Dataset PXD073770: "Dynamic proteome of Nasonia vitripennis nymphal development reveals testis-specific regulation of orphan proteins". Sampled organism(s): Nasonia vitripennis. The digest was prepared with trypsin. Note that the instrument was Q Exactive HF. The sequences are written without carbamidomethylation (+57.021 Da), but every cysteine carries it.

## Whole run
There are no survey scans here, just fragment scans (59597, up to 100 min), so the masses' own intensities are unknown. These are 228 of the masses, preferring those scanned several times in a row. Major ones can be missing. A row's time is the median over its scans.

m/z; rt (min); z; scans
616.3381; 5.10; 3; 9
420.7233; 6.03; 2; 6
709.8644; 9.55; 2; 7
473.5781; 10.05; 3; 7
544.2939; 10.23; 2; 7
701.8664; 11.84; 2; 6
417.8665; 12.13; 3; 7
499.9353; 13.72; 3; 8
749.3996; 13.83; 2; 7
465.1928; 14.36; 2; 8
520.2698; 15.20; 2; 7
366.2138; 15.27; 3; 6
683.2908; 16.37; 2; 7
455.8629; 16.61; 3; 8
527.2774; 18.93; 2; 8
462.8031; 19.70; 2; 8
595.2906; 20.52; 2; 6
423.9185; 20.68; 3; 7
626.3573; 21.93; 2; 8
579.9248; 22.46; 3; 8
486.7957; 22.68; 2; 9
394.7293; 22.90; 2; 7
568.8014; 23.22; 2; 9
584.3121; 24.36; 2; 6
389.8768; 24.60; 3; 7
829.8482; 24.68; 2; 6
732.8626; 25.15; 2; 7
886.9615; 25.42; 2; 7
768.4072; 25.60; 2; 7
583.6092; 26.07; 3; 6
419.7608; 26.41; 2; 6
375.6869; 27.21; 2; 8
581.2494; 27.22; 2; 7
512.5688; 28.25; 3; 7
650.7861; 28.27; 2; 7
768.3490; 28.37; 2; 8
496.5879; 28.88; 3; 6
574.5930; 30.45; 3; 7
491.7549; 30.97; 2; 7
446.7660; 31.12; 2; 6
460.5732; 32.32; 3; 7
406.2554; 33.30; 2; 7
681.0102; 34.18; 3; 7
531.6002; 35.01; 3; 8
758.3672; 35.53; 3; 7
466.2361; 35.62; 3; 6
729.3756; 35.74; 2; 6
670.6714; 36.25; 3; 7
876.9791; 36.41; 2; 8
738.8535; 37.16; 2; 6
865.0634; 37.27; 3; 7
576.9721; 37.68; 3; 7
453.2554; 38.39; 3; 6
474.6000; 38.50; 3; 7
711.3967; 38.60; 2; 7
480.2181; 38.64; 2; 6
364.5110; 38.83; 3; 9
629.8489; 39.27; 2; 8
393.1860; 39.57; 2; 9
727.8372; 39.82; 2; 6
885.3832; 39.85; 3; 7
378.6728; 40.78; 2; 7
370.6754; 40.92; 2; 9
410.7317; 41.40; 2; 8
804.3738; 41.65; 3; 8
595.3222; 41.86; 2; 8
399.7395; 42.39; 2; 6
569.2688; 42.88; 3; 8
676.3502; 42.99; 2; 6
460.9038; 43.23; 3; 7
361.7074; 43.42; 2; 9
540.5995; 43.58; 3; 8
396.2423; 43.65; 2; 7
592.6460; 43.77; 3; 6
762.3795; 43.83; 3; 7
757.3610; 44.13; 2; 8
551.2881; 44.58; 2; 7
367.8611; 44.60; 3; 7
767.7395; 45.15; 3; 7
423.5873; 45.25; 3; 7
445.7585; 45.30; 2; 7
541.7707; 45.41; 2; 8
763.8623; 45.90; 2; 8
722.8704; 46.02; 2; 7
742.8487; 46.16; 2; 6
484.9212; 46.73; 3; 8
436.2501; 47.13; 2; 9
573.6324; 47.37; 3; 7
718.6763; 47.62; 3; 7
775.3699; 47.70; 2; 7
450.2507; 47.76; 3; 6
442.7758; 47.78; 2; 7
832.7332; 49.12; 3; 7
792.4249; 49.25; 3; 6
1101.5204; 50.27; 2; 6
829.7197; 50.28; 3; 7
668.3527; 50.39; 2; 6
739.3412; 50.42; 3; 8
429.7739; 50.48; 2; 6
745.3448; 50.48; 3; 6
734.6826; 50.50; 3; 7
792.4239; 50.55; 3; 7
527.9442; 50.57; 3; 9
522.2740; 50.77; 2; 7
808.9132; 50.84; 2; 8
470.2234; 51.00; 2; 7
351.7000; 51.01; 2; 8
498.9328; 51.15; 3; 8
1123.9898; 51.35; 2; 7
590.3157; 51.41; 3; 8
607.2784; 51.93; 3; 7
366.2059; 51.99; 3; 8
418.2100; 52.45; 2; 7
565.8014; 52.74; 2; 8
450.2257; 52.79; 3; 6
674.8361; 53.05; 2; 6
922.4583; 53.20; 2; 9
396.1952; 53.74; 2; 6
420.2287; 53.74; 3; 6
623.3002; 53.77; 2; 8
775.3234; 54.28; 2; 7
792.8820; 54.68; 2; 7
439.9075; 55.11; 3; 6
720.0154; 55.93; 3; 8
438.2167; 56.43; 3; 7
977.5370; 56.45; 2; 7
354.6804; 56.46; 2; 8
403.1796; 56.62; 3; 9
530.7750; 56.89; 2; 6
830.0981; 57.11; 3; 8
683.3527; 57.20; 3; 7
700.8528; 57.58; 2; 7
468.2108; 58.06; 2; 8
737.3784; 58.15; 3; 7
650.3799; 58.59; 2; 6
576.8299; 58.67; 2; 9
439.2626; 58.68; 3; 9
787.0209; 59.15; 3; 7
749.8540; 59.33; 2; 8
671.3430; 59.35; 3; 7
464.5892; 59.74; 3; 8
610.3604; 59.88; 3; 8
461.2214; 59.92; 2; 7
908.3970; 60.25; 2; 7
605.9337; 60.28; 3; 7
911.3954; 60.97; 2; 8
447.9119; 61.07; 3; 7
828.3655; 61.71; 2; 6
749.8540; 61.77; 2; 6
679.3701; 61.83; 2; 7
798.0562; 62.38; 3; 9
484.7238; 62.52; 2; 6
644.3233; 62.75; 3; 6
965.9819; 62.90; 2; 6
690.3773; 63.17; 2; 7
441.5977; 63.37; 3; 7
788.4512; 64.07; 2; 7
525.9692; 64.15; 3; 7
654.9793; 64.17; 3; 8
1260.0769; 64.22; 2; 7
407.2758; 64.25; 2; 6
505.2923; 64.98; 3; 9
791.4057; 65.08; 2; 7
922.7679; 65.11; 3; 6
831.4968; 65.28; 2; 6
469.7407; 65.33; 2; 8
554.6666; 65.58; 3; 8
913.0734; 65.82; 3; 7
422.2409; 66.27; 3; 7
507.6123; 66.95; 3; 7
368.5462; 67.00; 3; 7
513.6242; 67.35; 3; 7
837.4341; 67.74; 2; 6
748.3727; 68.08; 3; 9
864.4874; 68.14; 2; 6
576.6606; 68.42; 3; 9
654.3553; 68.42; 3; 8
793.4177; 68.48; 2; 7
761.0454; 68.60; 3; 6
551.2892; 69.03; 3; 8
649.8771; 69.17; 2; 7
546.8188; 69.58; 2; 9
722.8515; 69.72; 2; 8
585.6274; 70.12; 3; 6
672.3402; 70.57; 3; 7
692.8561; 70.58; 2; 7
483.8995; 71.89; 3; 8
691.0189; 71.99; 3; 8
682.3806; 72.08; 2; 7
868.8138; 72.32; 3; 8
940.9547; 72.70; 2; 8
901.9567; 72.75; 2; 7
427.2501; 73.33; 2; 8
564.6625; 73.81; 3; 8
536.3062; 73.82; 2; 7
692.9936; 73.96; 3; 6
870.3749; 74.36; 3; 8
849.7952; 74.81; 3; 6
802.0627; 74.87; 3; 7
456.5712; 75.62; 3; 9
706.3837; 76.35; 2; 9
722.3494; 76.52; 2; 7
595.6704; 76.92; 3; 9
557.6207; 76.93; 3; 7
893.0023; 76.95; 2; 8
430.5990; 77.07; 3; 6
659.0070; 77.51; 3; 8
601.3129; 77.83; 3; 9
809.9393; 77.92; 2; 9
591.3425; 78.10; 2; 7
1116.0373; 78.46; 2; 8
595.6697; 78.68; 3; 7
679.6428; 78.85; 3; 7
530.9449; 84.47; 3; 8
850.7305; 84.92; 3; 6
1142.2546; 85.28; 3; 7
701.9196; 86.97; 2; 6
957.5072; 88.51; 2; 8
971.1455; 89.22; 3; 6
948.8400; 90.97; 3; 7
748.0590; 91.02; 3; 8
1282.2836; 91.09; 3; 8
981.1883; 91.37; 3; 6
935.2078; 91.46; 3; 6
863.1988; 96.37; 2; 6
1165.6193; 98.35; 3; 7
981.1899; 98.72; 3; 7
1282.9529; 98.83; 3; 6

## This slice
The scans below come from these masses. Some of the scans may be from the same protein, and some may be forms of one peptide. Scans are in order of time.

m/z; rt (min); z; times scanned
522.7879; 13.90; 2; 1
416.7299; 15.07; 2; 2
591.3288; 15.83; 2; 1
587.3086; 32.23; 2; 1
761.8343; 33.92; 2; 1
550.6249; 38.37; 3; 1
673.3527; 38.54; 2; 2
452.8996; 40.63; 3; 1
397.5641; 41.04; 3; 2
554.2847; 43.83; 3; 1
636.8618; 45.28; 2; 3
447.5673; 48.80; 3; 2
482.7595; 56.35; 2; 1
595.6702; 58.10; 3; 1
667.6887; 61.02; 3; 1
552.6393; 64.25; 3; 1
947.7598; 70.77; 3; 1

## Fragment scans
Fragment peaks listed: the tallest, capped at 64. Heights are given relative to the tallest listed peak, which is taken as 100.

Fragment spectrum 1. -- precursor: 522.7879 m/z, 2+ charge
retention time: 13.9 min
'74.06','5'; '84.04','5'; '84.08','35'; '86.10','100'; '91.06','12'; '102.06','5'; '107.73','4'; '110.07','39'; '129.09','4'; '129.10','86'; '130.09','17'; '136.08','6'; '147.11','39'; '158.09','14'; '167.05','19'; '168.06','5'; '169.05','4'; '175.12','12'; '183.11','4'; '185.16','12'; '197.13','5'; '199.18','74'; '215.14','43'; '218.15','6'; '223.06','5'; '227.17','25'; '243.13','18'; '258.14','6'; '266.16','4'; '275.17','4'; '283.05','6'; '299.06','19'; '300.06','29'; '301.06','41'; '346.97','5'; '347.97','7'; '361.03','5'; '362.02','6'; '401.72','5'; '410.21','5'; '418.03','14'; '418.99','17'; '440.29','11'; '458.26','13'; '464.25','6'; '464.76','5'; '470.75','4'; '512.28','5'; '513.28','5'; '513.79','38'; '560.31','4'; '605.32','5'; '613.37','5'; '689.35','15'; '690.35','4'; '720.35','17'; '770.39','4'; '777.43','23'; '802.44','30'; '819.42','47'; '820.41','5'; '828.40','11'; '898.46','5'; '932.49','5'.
Matched peaks:
y1 +K	147.11
y2 +Q	275.17
y4 +RE	560.31
y5 +E	689.35
y6 +I	802.44
y6²⁺	401.72
y7²⁺ +L	458.26
b2 +EL	243.13
b6	770.39
b7 +Q	898.46
y1-H2O	129.10
y1-NH3	130.09
y2-NH3	258.14
a1	102.06
a2	215.14
prec-H2O²⁺	513.79
imm E-H2O	84.04
imm K-NH3	84.08
imm L/I	86.10
Possible sequences:
1) ELIEREQK	high, 99%
Looks chimeric with: IIVDENKSK, 2+, precursor 523.30. Ions: b2 227.17, y5 605.32, y6 720.35, y7 819.42, y8 932.49

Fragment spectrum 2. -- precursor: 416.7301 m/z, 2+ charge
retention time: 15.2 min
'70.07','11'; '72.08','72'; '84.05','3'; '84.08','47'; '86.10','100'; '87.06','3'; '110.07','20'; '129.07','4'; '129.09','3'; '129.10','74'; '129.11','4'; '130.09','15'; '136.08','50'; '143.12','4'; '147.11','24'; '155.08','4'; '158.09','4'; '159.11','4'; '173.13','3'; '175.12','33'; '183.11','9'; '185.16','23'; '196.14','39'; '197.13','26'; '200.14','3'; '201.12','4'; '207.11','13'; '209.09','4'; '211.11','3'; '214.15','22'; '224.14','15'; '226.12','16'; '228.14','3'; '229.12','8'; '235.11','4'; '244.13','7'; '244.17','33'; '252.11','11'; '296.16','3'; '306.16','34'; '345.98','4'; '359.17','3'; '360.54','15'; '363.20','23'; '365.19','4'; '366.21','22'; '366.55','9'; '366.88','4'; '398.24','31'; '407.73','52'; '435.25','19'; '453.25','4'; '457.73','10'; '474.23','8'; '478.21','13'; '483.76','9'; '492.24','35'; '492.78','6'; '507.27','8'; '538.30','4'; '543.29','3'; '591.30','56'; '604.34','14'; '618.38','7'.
Matched peaks:
y1 +R	175.12
y3 +TS	363.20
y4 +E	492.24
y5 +V	591.30
y5²⁺	296.16
y1-NH3	158.09
y4-H2O	474.23
b2-H2O	224.14
a2	214.15
prec-H2O²⁺	407.73
imm V	72.08
imm E-H2O	84.05
imm L/I	86.10
imm R	129.11
Possible sequences:
1) QIVETSR	fairly high, 90%

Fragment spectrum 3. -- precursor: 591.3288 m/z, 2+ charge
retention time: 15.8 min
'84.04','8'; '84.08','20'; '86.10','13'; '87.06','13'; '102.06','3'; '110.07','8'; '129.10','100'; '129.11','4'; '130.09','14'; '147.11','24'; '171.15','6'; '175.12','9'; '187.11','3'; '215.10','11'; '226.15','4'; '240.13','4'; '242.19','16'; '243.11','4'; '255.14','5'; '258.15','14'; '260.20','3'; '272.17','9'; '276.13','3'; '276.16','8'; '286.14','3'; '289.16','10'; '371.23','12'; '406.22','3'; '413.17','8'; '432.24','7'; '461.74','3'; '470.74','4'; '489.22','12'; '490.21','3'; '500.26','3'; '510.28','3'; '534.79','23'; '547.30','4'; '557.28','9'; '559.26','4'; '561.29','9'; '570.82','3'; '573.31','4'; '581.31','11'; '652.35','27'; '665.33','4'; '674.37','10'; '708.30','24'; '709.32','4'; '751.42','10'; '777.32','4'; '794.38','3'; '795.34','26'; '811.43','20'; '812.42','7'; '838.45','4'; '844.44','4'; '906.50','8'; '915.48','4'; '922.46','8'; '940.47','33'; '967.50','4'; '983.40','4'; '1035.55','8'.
Matched peaks:
y1 +K	147.11
y2 +E	276.16
y4 +GV	432.24
y5 +E	561.29
y6 +L	674.37
y7 +H	811.43
y7²⁺	406.22
y8 +E	940.47
y8²⁺	470.74
y9²⁺ +K	534.79
b2 +LK	242.19
b3 +E	371.23
b8	906.50
b9 +E	1035.55
y1-H2O	129.10
y1-NH3	130.09
y2-H2O	258.15
y8-H2O	922.46
y8-H2O²⁺	461.74
internal EGV	286.14
imm E-H2O	84.04
imm K-NH3	84.08
imm L/I	86.10
imm E	102.06
imm H	110.07
Possible sequences:
1) LKEHLEGVEK	high, 99%
Looks chimeric with: VDESVAATHPR, 2+, precursor 591.30. Ions: y1 175.12, b2 215.10, y2 272.17, y4 510.28, y5 581.31, y6 652.35, y7 751.42, y9 967.50

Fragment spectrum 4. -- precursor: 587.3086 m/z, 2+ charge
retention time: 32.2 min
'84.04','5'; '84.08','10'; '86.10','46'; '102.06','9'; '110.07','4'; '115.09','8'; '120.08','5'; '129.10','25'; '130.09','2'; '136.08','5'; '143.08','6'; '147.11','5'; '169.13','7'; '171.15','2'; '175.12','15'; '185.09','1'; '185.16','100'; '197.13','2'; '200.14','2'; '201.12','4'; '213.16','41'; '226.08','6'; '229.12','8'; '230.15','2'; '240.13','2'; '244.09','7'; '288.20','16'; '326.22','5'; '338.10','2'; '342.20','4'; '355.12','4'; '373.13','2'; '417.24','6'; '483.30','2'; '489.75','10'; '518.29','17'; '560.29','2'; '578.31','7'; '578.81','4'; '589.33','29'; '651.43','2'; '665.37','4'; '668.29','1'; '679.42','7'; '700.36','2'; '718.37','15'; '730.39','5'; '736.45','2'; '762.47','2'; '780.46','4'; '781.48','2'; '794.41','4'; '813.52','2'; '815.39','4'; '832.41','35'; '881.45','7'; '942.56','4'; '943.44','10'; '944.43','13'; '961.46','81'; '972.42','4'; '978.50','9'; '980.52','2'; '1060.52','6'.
Matched peaks:
y1 +R	175.12
y2 +I	288.20
y3 +E	417.24
y4 +T	518.29
y5 +A	589.33
y6 +E	718.37
y7 +N	832.41
y8 +E	961.46
y9 +V	1060.52
b2 +LV	213.16
b3 +E	342.20
y6-H2O	700.36
y7-NH3	815.39
y8-H2O	943.44
y8-NH3	944.43
a2	185.16
internal VE-CO	201.12
internal EN-H2O	226.08
internal VE	229.12
internal EN	244.09
internal ENE-H2O	355.12
internal ENE	373.13
imm E-H2O	84.04
imm L/I	86.10
imm E	102.06
Possible sequences:
1) LVENEATEIR	high, 99%
Looks chimeric with: VGGRIPVTPSESFQKR, 3+, precursor 586.66. Ions: b5 483.30, y5 665.37, b7 679.42, y6 794.41, y7 881.45, y8 978.50

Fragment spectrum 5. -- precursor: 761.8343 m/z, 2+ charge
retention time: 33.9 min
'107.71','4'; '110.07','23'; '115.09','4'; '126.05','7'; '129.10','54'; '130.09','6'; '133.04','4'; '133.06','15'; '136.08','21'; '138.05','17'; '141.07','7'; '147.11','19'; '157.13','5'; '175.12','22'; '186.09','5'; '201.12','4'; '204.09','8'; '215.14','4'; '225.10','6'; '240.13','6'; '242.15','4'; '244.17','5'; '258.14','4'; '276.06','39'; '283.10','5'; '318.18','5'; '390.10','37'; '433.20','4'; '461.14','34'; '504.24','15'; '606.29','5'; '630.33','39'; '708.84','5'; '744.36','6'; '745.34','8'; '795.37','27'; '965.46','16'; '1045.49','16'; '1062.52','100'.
Matched peaks:
y1 +K	147.11
y3 +NG	318.18
y4 +D	433.20
y5 +A	504.24
y7 +YQ	795.37
y9 +GI	965.46
y10 +P	1062.52
b2 +DC	276.06
b3 +N	390.10
b4 +A	461.14
y1-H2O	129.10
y1-NH3	130.09
y10-NH3	1045.49
internal NA	186.09
internal PGIYQA	630.33
imm C(cam)	133.04
imm Y	136.08
Possible sequences:
1) DCNAPGIYQADNGK	high, 99%

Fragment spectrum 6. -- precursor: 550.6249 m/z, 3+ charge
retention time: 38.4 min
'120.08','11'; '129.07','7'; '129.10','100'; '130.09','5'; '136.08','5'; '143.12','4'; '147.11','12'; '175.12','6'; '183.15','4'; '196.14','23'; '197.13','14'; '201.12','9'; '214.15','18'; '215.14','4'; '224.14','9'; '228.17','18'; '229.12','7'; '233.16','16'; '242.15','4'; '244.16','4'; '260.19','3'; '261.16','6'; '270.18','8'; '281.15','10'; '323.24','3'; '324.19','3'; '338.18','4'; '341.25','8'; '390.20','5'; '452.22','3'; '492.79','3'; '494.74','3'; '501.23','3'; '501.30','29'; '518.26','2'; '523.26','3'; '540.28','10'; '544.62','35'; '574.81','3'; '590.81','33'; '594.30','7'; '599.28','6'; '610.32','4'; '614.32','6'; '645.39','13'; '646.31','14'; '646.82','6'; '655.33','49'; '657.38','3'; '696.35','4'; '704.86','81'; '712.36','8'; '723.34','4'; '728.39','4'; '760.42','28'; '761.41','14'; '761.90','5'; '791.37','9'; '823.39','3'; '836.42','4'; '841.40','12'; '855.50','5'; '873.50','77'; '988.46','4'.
Matched peaks:
y1 +R	175.12
y2 +Y	338.18
y3 +N	452.22
y4 +A	523.26
y5 +A	594.30
y6 +E	723.34
y7 +L	836.42
y9²⁺ +SR	540.28
y10²⁺ +T	590.81
y11²⁺ +E	655.33
y12²⁺ +V	704.86
b2 +QI	242.15
y12-NH3²⁺	696.35
b2-H2O	224.14
b3-NH3	324.19
a2	214.15
prec-H2O³⁺	544.62
imm Y	136.08
Possible sequences:
1) QIVETSRLEAANYR	high, 99%
Looks chimeric with: VKLDGSQLIK, 2+, precursor 550.84. Ions: y1 147.11, b2 228.17, y2 260.19, b3 341.25, y6 645.39, y7 760.42, y8 873.50

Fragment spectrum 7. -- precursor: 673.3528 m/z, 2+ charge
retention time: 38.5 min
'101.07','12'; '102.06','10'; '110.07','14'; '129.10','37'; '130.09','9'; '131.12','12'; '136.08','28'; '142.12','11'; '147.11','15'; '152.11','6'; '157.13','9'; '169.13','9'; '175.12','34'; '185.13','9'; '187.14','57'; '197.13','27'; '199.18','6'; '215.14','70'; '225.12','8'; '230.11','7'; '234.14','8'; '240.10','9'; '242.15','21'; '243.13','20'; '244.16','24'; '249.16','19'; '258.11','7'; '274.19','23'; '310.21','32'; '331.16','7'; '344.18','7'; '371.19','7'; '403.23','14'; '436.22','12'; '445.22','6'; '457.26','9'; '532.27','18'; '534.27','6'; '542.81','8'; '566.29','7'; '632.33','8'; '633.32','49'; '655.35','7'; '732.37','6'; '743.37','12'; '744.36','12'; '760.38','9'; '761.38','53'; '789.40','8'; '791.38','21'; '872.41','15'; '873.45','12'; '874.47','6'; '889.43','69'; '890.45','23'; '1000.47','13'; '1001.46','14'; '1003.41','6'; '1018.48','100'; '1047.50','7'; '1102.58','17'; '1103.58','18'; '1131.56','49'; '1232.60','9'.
Matched peaks:
y1 +R	175.12
y2 +V	274.19
y3 +E	403.23
y4 +E	532.27
y5 +T	633.32
y6 +Q	761.38
y7 +Q	889.43
y7²⁺	445.22
y8 +E	1018.48
y9 +I	1131.56
y9²⁺	566.29
y10 +T	1232.60
b2 +LT	215.14
b4 +IE	457.26
y6-H2O	743.37
y6-NH3	744.36
y7-NH3	872.41
y7-H2O²⁺	436.22
y8-H2O	1000.47
b2-H2O	197.13
b3-H2O	310.21
a2	187.14
internal IE-H2O	225.12
internal QT	230.11
internal EQ-H2O	240.10
internal IE	243.13
internal EQ	258.11
internal TIE	344.18
internal IEQ	371.19
imm Q	101.07
imm E	102.06
Possible sequences:
1) LTIEQQTEEVR	high, 99%

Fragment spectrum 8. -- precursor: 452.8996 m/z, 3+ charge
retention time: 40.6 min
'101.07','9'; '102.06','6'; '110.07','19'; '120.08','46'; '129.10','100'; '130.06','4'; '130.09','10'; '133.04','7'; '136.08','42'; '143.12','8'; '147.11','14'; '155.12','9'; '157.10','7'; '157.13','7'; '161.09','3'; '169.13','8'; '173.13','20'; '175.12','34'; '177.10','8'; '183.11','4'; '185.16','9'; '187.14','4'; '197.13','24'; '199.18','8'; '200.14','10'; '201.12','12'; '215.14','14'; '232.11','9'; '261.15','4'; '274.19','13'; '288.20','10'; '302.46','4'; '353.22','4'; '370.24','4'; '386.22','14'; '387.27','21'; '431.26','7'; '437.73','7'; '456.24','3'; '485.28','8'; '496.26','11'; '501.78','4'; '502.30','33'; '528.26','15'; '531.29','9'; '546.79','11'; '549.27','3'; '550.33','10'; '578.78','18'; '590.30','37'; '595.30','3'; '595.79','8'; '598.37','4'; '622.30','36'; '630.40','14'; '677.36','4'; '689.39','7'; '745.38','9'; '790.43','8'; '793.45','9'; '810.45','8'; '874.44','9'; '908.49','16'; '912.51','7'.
Matched peaks:
y1 +R	175.12
y2 +V	274.19
y3 +I	387.27
y4 +D	502.30
y5 +K	630.40
y6 +Y	793.45
y7 +D	908.49
y8²⁺ +M[Oxidation]	528.26
y9²⁺ +T	578.78
y10²⁺ +S	622.30
b2 +LS	201.12
y3-NH3	370.24
y8-CH4SO²⁺	496.26
y9-CH4SO²⁺	546.79
y10-CH4SO²⁺	590.30
b2-H2O	183.11
a2	173.13
imm Y	136.08
Possible sequences:
1) LSTM[Oxidation]DYKDIVR	high, 99%

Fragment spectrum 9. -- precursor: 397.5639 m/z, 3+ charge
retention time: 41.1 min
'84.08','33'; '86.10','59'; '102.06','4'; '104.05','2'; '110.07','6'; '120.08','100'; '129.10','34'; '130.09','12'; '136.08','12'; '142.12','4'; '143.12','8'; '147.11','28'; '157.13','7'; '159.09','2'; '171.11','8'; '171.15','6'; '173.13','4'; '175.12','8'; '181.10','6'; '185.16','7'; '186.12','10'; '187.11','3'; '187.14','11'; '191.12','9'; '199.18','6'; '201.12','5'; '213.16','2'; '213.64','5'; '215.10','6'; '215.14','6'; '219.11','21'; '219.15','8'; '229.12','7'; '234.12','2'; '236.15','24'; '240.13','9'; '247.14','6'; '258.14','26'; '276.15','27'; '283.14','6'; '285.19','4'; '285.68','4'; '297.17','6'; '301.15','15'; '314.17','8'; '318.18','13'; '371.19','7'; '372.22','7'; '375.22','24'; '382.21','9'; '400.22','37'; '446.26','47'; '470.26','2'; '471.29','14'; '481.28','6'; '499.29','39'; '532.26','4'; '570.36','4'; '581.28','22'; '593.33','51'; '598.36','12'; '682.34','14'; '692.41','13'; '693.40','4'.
Matched peaks:
y1 +K	147.11
y2 +E	276.15
y3 +V	375.22
y4 +A	446.26
y5 +F	593.33
y5²⁺	297.17
b2 +GK	186.12
b3 +D	301.15
b4 +V	400.22
b5 +V	499.29
b6 +V	598.36
y1-H2O	129.10
y1-NH3	130.09
y2-H2O	258.14
b3-H2O	283.14
b4-H2O	382.21
b5-H2O	481.28
a4	372.22
a5	471.29
a6	570.36
internal AV-CO	143.12
internal AV	171.11
internal DV-CO	187.11
internal FA-CO	191.12
internal VE-CO	201.12
internal DV	215.10
internal FA	219.11
internal VF-CO	219.15
internal VE	229.12
internal VF	247.14
internal DVV	314.17
internal VFA	318.18
imm K-NH3	84.08
imm E	102.06
imm F	120.08
Possible sequences:
1) GKDVVVFAVEK	high, 99%

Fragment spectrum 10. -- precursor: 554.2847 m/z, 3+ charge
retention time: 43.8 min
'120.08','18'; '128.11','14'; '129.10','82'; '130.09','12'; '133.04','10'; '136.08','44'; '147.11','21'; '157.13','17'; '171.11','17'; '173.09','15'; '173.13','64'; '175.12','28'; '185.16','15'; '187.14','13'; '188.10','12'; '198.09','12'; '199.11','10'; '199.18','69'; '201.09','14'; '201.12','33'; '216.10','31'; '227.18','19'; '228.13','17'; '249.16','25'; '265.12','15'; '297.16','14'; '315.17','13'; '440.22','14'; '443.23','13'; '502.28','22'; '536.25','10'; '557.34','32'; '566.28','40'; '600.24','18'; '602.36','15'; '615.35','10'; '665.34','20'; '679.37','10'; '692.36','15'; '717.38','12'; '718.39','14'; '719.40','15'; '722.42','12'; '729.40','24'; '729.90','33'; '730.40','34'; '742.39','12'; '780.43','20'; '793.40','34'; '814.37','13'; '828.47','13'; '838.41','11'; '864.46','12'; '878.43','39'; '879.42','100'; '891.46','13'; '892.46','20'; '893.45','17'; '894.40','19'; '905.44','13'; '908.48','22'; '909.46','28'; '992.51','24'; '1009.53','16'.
Matched peaks: no ion series assigned
Possible sequences: not identified

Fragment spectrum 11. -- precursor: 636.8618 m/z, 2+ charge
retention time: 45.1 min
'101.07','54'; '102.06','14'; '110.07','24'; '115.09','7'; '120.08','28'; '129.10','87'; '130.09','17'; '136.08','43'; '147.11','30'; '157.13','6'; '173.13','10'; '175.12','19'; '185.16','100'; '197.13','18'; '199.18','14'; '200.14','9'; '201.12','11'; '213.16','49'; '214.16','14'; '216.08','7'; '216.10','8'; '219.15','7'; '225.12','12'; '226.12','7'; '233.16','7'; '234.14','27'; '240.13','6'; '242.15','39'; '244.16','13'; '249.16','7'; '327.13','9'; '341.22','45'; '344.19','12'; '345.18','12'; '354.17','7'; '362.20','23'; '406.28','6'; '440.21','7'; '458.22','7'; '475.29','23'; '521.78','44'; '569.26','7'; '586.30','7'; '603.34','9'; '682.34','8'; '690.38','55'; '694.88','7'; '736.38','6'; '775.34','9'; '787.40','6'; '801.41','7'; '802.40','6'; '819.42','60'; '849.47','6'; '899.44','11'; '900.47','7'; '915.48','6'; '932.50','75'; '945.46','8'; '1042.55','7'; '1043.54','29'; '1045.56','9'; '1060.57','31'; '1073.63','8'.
Matched peaks:
y1 +K	147.11
y2 +S	234.14
y3 +Q	362.20
y4 +I	475.29
y5 +Q	603.34
y6 +S	690.38
y7 +E	819.42
y8 +L	932.50
y9 +Q	1060.57
b2 +VL	213.16
b3 +Q	341.22
y1-H2O	129.10
y1-NH3	130.09
y3-H2O	344.19
y3-NH3	345.18
y7-H2O	801.41
y7-NH3	802.40
y8-NH3	915.48
y9-H2O	1042.55
y9-NH3	1043.54
y9-H2O²⁺	521.78
a2	185.16
internal LQ-CO	214.16
internal SQ	216.10
internal LQ	242.15
imm Q	101.07
imm E	102.06
Possible sequences:
1) VLQLESQIQSK	high, 99%

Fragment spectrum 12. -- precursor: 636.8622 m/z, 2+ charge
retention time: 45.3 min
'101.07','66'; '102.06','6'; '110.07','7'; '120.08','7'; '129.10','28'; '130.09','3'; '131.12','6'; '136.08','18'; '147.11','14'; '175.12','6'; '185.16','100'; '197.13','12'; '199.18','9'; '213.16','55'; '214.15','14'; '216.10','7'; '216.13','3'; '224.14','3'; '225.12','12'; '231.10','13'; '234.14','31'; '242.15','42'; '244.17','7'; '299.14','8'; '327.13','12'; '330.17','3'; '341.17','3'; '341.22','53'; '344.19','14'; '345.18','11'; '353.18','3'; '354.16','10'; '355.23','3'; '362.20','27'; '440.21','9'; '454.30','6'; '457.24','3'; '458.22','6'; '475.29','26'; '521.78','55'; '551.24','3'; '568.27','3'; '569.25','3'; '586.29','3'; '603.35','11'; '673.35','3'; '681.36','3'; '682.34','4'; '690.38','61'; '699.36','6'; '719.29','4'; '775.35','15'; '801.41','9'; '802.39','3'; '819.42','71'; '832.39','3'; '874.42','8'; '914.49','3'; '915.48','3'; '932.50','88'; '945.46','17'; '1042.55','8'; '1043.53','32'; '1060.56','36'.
Same precursor as scan 11 and at about the same time. The peaks in common include scan 11's y2, y3, y4, y5, y6, y7, y8 and y9.
Matched peaks:
y1 +K	147.11
y2 +S	234.14
y3 +Q	362.20
y4 +I	475.29
y5 +Q	603.35
y6 +S	690.38
y7 +E	819.42
y8 +L	932.50
y9 +Q	1060.56
b2 +VL	213.16
b3 +Q	341.22
b4 +L	454.30
y1-H2O	129.10
y1-NH3	130.09
y2-H2O	216.13
y3-H2O	344.19
y3-NH3	345.18
y6-NH3	673.35
y7-H2O	801.41
y7-NH3	802.39
y8-H2O	914.49
y8-NH3	915.48
y9-H2O	1042.55
y9-NH3	1043.53
y9-H2O²⁺	521.78
a2	185.16
internal LQ-CO	214.15
internal SQ	216.10
internal LQ	242.15
internal LES	330.17
internal LQL	355.23
internal SQIQ	457.24
internal QLES	458.22
imm Q	101.07
imm E	102.06
Possible sequences:
1) VLQLESQIQSK	high, 99%

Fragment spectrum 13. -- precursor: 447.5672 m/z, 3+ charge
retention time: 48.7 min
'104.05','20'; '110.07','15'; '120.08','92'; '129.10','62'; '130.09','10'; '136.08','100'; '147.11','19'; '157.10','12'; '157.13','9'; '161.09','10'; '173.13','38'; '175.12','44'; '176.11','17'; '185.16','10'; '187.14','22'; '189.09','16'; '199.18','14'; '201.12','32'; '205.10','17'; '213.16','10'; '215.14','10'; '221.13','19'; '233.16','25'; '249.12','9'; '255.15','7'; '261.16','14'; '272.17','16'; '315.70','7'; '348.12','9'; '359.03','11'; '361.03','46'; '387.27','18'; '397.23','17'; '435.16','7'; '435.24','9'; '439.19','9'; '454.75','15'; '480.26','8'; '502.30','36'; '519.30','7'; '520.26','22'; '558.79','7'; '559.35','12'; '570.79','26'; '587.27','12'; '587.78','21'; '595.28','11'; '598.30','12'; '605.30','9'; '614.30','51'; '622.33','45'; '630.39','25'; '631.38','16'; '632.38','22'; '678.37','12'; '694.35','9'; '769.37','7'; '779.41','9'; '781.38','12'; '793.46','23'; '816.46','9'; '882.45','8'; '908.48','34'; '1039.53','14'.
Against scan 8, the neutral mass is about 16.00 Da lighter. Recurring here: scan 8's b2, y1, y3, y4, y5, y6 and y7. Shifted by that mass, divided by the ion's charge: that scan's y8²⁺ to 520.26, y9²⁺ to 570.79, y10²⁺ to 614.30.
Matched peaks:
y1 +R	175.12
y3 +IV	387.27
y4 +D	502.30
y5 +K	630.39
y5²⁺	315.70
y6 +Y	793.46
y6²⁺	397.23
y7 +D	908.48
y7²⁺	454.75
y8 +M	1039.53
y8²⁺	520.26
y9²⁺ +T	570.79
y10²⁺ +S	614.30
b2 +LS	201.12
y10-H2O²⁺	605.30
a2	173.13
internal ST-CO	161.09
internal IV-CO	185.16
internal ST	189.09
internal IV	213.16
internal TMD	348.12
internal STMD	435.16
imm M	104.05
imm Y	136.08
Possible sequences:
1) LSTMDYKDIVR	high, 99%

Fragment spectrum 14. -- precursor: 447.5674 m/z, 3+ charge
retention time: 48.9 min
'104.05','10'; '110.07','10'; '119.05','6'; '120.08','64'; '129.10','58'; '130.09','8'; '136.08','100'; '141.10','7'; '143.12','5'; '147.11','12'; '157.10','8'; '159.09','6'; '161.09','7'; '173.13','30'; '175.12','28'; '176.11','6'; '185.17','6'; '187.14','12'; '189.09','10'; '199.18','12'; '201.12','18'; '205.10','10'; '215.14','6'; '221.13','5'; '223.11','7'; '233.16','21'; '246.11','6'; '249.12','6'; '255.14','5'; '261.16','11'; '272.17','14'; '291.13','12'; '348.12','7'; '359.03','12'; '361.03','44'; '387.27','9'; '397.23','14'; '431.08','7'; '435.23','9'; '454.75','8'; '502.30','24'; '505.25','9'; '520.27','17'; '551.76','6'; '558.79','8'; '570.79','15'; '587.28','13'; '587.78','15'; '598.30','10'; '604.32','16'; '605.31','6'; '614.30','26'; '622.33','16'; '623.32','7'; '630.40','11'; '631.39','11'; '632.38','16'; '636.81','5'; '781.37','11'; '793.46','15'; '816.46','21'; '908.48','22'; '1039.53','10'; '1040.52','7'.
Same precursor as scan 13 and at about the same time. Recurring here: scan 13's y6, y6²⁺, y7, y7²⁺, y8, y8²⁺, y9²⁺ and y10²⁺.
Matched peaks:
y1 +R	175.12
y3 +IV	387.27
y4 +D	502.30
y5 +K	630.40
y6 +Y	793.46
y6²⁺	397.23
y7 +D	908.48
y7²⁺	454.75
y8 +M	1039.53
y8²⁺	520.27
y9²⁺ +T	570.79
y10²⁺ +S	614.30
b2 +LS	201.12
y10-H2O²⁺	605.31
a2	173.13
internal TMD	348.12
imm M	104.05
imm Y	136.08
Possible sequences:
1) LSTMDYKDIVR	high, 99%

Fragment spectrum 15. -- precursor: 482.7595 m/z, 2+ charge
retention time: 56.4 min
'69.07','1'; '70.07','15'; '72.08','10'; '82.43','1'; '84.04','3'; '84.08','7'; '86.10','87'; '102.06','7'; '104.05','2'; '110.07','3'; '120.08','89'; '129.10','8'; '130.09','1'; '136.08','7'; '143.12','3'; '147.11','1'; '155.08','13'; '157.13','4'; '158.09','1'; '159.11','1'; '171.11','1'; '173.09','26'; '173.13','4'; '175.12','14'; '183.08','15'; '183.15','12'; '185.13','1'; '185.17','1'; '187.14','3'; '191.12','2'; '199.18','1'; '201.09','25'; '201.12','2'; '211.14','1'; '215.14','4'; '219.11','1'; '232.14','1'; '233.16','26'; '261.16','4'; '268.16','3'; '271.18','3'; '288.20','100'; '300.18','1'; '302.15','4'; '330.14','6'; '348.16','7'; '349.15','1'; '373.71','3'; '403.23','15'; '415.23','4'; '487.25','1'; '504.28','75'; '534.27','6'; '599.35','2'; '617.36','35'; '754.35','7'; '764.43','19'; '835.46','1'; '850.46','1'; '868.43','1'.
Matched peaks:
y1 +R	175.12
y2 +L	288.20
y3 +D	403.23
y4 +T	504.28
y5 +I	617.36
y6 +F	764.43
y7 +A	835.46
b2 +EA	201.09
b3 +F	348.16
y1-NH3	158.09
y2-NH3	271.18
y4-NH3	487.25
y5-H2O	599.35
y5-H2O²⁺	300.18
y6-H2O²⁺	373.71
b2-H2O	183.08
b3-H2O	330.14
a1	102.06
a2	173.09
internal IT-CO	187.14
internal AF-CO	191.12
internal IT	215.14
internal AF	219.11
internal FI-CO	233.16
internal FI	261.16
imm E-H2O	84.04
imm L/I	86.10
imm F	120.08
Possible sequences:
1) EAFITDLR	high, 99%

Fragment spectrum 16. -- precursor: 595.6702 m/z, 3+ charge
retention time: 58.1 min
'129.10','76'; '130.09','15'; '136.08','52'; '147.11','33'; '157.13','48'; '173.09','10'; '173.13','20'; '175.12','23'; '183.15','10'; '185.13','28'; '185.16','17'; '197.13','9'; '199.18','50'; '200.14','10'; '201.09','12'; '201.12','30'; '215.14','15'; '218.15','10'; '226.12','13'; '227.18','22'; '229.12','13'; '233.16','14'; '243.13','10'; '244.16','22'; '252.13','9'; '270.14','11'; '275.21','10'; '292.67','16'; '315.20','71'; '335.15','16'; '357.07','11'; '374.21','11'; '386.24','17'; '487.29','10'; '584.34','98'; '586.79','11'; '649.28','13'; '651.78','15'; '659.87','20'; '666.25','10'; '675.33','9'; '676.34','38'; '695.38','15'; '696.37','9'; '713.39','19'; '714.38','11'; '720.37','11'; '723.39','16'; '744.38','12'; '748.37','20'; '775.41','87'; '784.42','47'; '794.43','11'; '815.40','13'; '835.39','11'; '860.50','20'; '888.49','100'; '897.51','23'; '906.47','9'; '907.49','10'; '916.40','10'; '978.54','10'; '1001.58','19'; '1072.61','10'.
Matched peaks:
y1 +K	147.11
y2 +A	218.15
y3 +P	315.20
y4 +A	386.24
y5 +T	487.29
y6 +P	584.34
y6²⁺	292.67
y7 +E	713.39
y8 +A	784.42
y9 +L	897.51
b6	676.34
b7 +V	775.41
b8 +I	888.49
b9 +L	1001.58
b10 +A	1072.61
y1-H2O	129.10
y1-NH3	130.09
y2-NH3	201.12
y7-H2O	695.38
a3	200.14
a8	860.50
internal LA-CO	157.13
internal TA	173.09
internal LA	185.13
internal IL-CO	199.18
internal AE	201.09
internal IL	227.18
internal EV	229.12
internal PTA-H2O	252.13
internal PTA	270.14
imm Y	136.08
Possible sequences:
1) GGLRYEVILAEPTAPAK	high, 99%

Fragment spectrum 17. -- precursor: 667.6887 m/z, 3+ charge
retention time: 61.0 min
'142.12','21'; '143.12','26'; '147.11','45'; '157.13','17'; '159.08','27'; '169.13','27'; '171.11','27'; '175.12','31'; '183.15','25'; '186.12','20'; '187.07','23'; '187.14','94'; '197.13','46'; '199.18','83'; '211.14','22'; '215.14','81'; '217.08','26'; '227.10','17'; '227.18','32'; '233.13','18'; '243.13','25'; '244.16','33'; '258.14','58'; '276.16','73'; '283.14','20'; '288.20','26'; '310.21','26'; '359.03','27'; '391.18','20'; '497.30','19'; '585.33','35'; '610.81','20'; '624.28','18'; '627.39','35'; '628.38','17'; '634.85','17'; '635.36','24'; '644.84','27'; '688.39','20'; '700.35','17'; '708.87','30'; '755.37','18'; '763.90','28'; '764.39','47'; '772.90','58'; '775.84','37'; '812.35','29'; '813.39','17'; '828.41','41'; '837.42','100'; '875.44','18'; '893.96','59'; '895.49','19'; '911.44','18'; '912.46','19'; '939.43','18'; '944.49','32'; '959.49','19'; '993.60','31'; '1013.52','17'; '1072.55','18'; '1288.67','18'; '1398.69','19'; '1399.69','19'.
Relative to scan 7, the neutral mass is about 655.35 Da heavier. Recurring here: scan 7's b2. Moved by the same mass, divided by the ion's charge: scan 7's y5 to 1288.67 (y11 here), y7²⁺ to 772.90 (y13²⁺ here), y9²⁺ to 893.96 (y15²⁺ here).
Matched peaks:
y1 +K	147.11
y2 +E	276.16
y3 +D	391.18
y11	1288.67
y11²⁺	644.84
y12²⁺ +Q	708.87
y13²⁺ +Q	772.90
y14²⁺ +E	837.42
y15²⁺ +I	893.96
y16²⁺ +T	944.49
b2 +LT	215.14
b5 +IEQ	585.33
y2-H2O	258.14
y12-NH3²⁺	700.35
y13-H2O²⁺	763.90
y13-NH3²⁺	764.39
y14-H2O²⁺	828.41
b2-H2O	197.13
b3-H2O	310.21
a2	187.14
internal VA-CO	143.12
internal VA	171.11
internal IE	243.13
Possible sequences:
1) LTIEQQTEEVRVAIDEK	high, 99%

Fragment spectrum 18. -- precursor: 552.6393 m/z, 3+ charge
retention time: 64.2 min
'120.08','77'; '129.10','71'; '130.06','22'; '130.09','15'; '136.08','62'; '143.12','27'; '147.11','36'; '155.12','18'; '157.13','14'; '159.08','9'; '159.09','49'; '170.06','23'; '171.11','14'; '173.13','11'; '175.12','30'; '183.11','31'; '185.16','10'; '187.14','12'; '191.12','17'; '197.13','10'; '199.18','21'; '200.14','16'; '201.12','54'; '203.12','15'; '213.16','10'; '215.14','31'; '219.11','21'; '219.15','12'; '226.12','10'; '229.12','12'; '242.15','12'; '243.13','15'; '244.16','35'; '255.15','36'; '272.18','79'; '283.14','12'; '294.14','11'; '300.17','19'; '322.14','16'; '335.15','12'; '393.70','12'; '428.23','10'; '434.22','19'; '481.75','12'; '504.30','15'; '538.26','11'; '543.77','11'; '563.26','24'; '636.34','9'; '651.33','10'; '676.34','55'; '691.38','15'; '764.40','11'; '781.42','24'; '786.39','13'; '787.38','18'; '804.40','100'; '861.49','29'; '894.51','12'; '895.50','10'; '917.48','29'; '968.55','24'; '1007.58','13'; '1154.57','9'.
Matched peaks:
y1 +K	147.11
y2 +P	244.16
y7	781.42
y8 +I	894.51
y9 +L	1007.58
y9²⁺	504.30
b2 +EV	229.12
y1-H2O	129.10
y1-NH3	130.09
y7-NH3	764.40
a2	201.12
imm Y	136.08
Possible sequences:
1) EVTGYVLISHVDVPK	fairly high, 90%

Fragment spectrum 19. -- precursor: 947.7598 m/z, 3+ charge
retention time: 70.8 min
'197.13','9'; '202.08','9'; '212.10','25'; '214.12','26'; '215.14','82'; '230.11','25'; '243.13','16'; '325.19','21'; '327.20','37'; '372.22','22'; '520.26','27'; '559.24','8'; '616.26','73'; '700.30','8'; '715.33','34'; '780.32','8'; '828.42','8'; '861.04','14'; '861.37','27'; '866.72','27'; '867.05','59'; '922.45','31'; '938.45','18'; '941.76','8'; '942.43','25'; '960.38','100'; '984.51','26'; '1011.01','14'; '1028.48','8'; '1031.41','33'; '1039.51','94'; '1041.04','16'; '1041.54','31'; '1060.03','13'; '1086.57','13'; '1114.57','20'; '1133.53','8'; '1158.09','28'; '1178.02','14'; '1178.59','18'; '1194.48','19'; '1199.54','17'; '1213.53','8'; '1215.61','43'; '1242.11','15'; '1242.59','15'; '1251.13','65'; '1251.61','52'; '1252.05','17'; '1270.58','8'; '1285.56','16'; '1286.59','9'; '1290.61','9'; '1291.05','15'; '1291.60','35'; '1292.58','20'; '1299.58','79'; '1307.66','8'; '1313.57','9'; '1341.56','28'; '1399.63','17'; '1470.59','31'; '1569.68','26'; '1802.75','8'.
Matched peaks: no ion series assigned
Possible sequences: not identified

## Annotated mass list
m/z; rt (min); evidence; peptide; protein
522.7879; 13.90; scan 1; ELIEREQK; Stathmin (A0A7M7HAT8)
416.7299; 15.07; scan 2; QIVETSR; Proteasome alpha-type subunits domain-containing protein (A0A7M7Q4Q0)
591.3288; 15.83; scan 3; LKEHLEGVEK; Stathmin (A0A7M7HAT8)
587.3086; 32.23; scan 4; LVENEATEIR; Stathmin (A0A7M7HAT8)
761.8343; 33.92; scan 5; DCNAPGIYQADNGK; Epidermal growth factor receptor (A0A7M7HG02)
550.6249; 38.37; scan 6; QIVETSRLEAANYR; Proteasome alpha-type subunits domain-containing protein (A0A7M7Q4Q0)
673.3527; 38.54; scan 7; LTIEQQTEEVR; Stathmin (A0A7M7HAT8)
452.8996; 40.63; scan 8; LSTM[Oxidation]DYKDIVR; Proteasome alpha-type subunits domain-containing protein (A0A7M7Q4Q0)
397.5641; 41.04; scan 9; GKDVVVFAVEK; Proteasome alpha-type subunits domain-containing protein (A0A7M7Q4Q0)
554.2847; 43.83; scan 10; not assigned; -
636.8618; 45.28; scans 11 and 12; VLQLESQIQSK; Stathmin (A0A7M7HAT8)
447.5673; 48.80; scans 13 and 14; LSTMDYKDIVR; Proteasome alpha-type subunits domain-containing protein (A0A7M7Q4Q0)
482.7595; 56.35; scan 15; EAFITDLR; Stathmin (A0A7M7HAT8)
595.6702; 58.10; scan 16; GGLRYEVILAEPTAPAK; Stathmin (A0A7M7HAT8)
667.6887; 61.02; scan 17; LTIEQQTEEVRVAIDEK; Stathmin (A0A7M7HAT8)
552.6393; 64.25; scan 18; EVTGYVLISHVDVPK; Epidermal growth factor receptor (A0A7M7HG02)
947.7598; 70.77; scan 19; not assigned; -

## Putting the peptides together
- Scans 1, 3, 4, 7, 11, 12, 15, 16 and 17: 8 peptides of Stathmin (A0A7M7HAT8). These scans cover residues 15-24, 31-47, 127-134, 137-146, 149-165, 202-212 and 221-228 of its 323 residues.
- Scans 2, 6, 8, 9, 13 and 14: 4 peptides of Proteasome alpha-type subunits domain-containing protein (A0A7M7Q4Q0). These scans cover residues 119-129, 164-177 and 258-268 of its 331 residues.
- Scans 5 and 18: 2 peptides of Epidermal growth factor receptor (A0A7M7HG02). These scans cover residues 105-119 and 554-567 of its 1490 residues.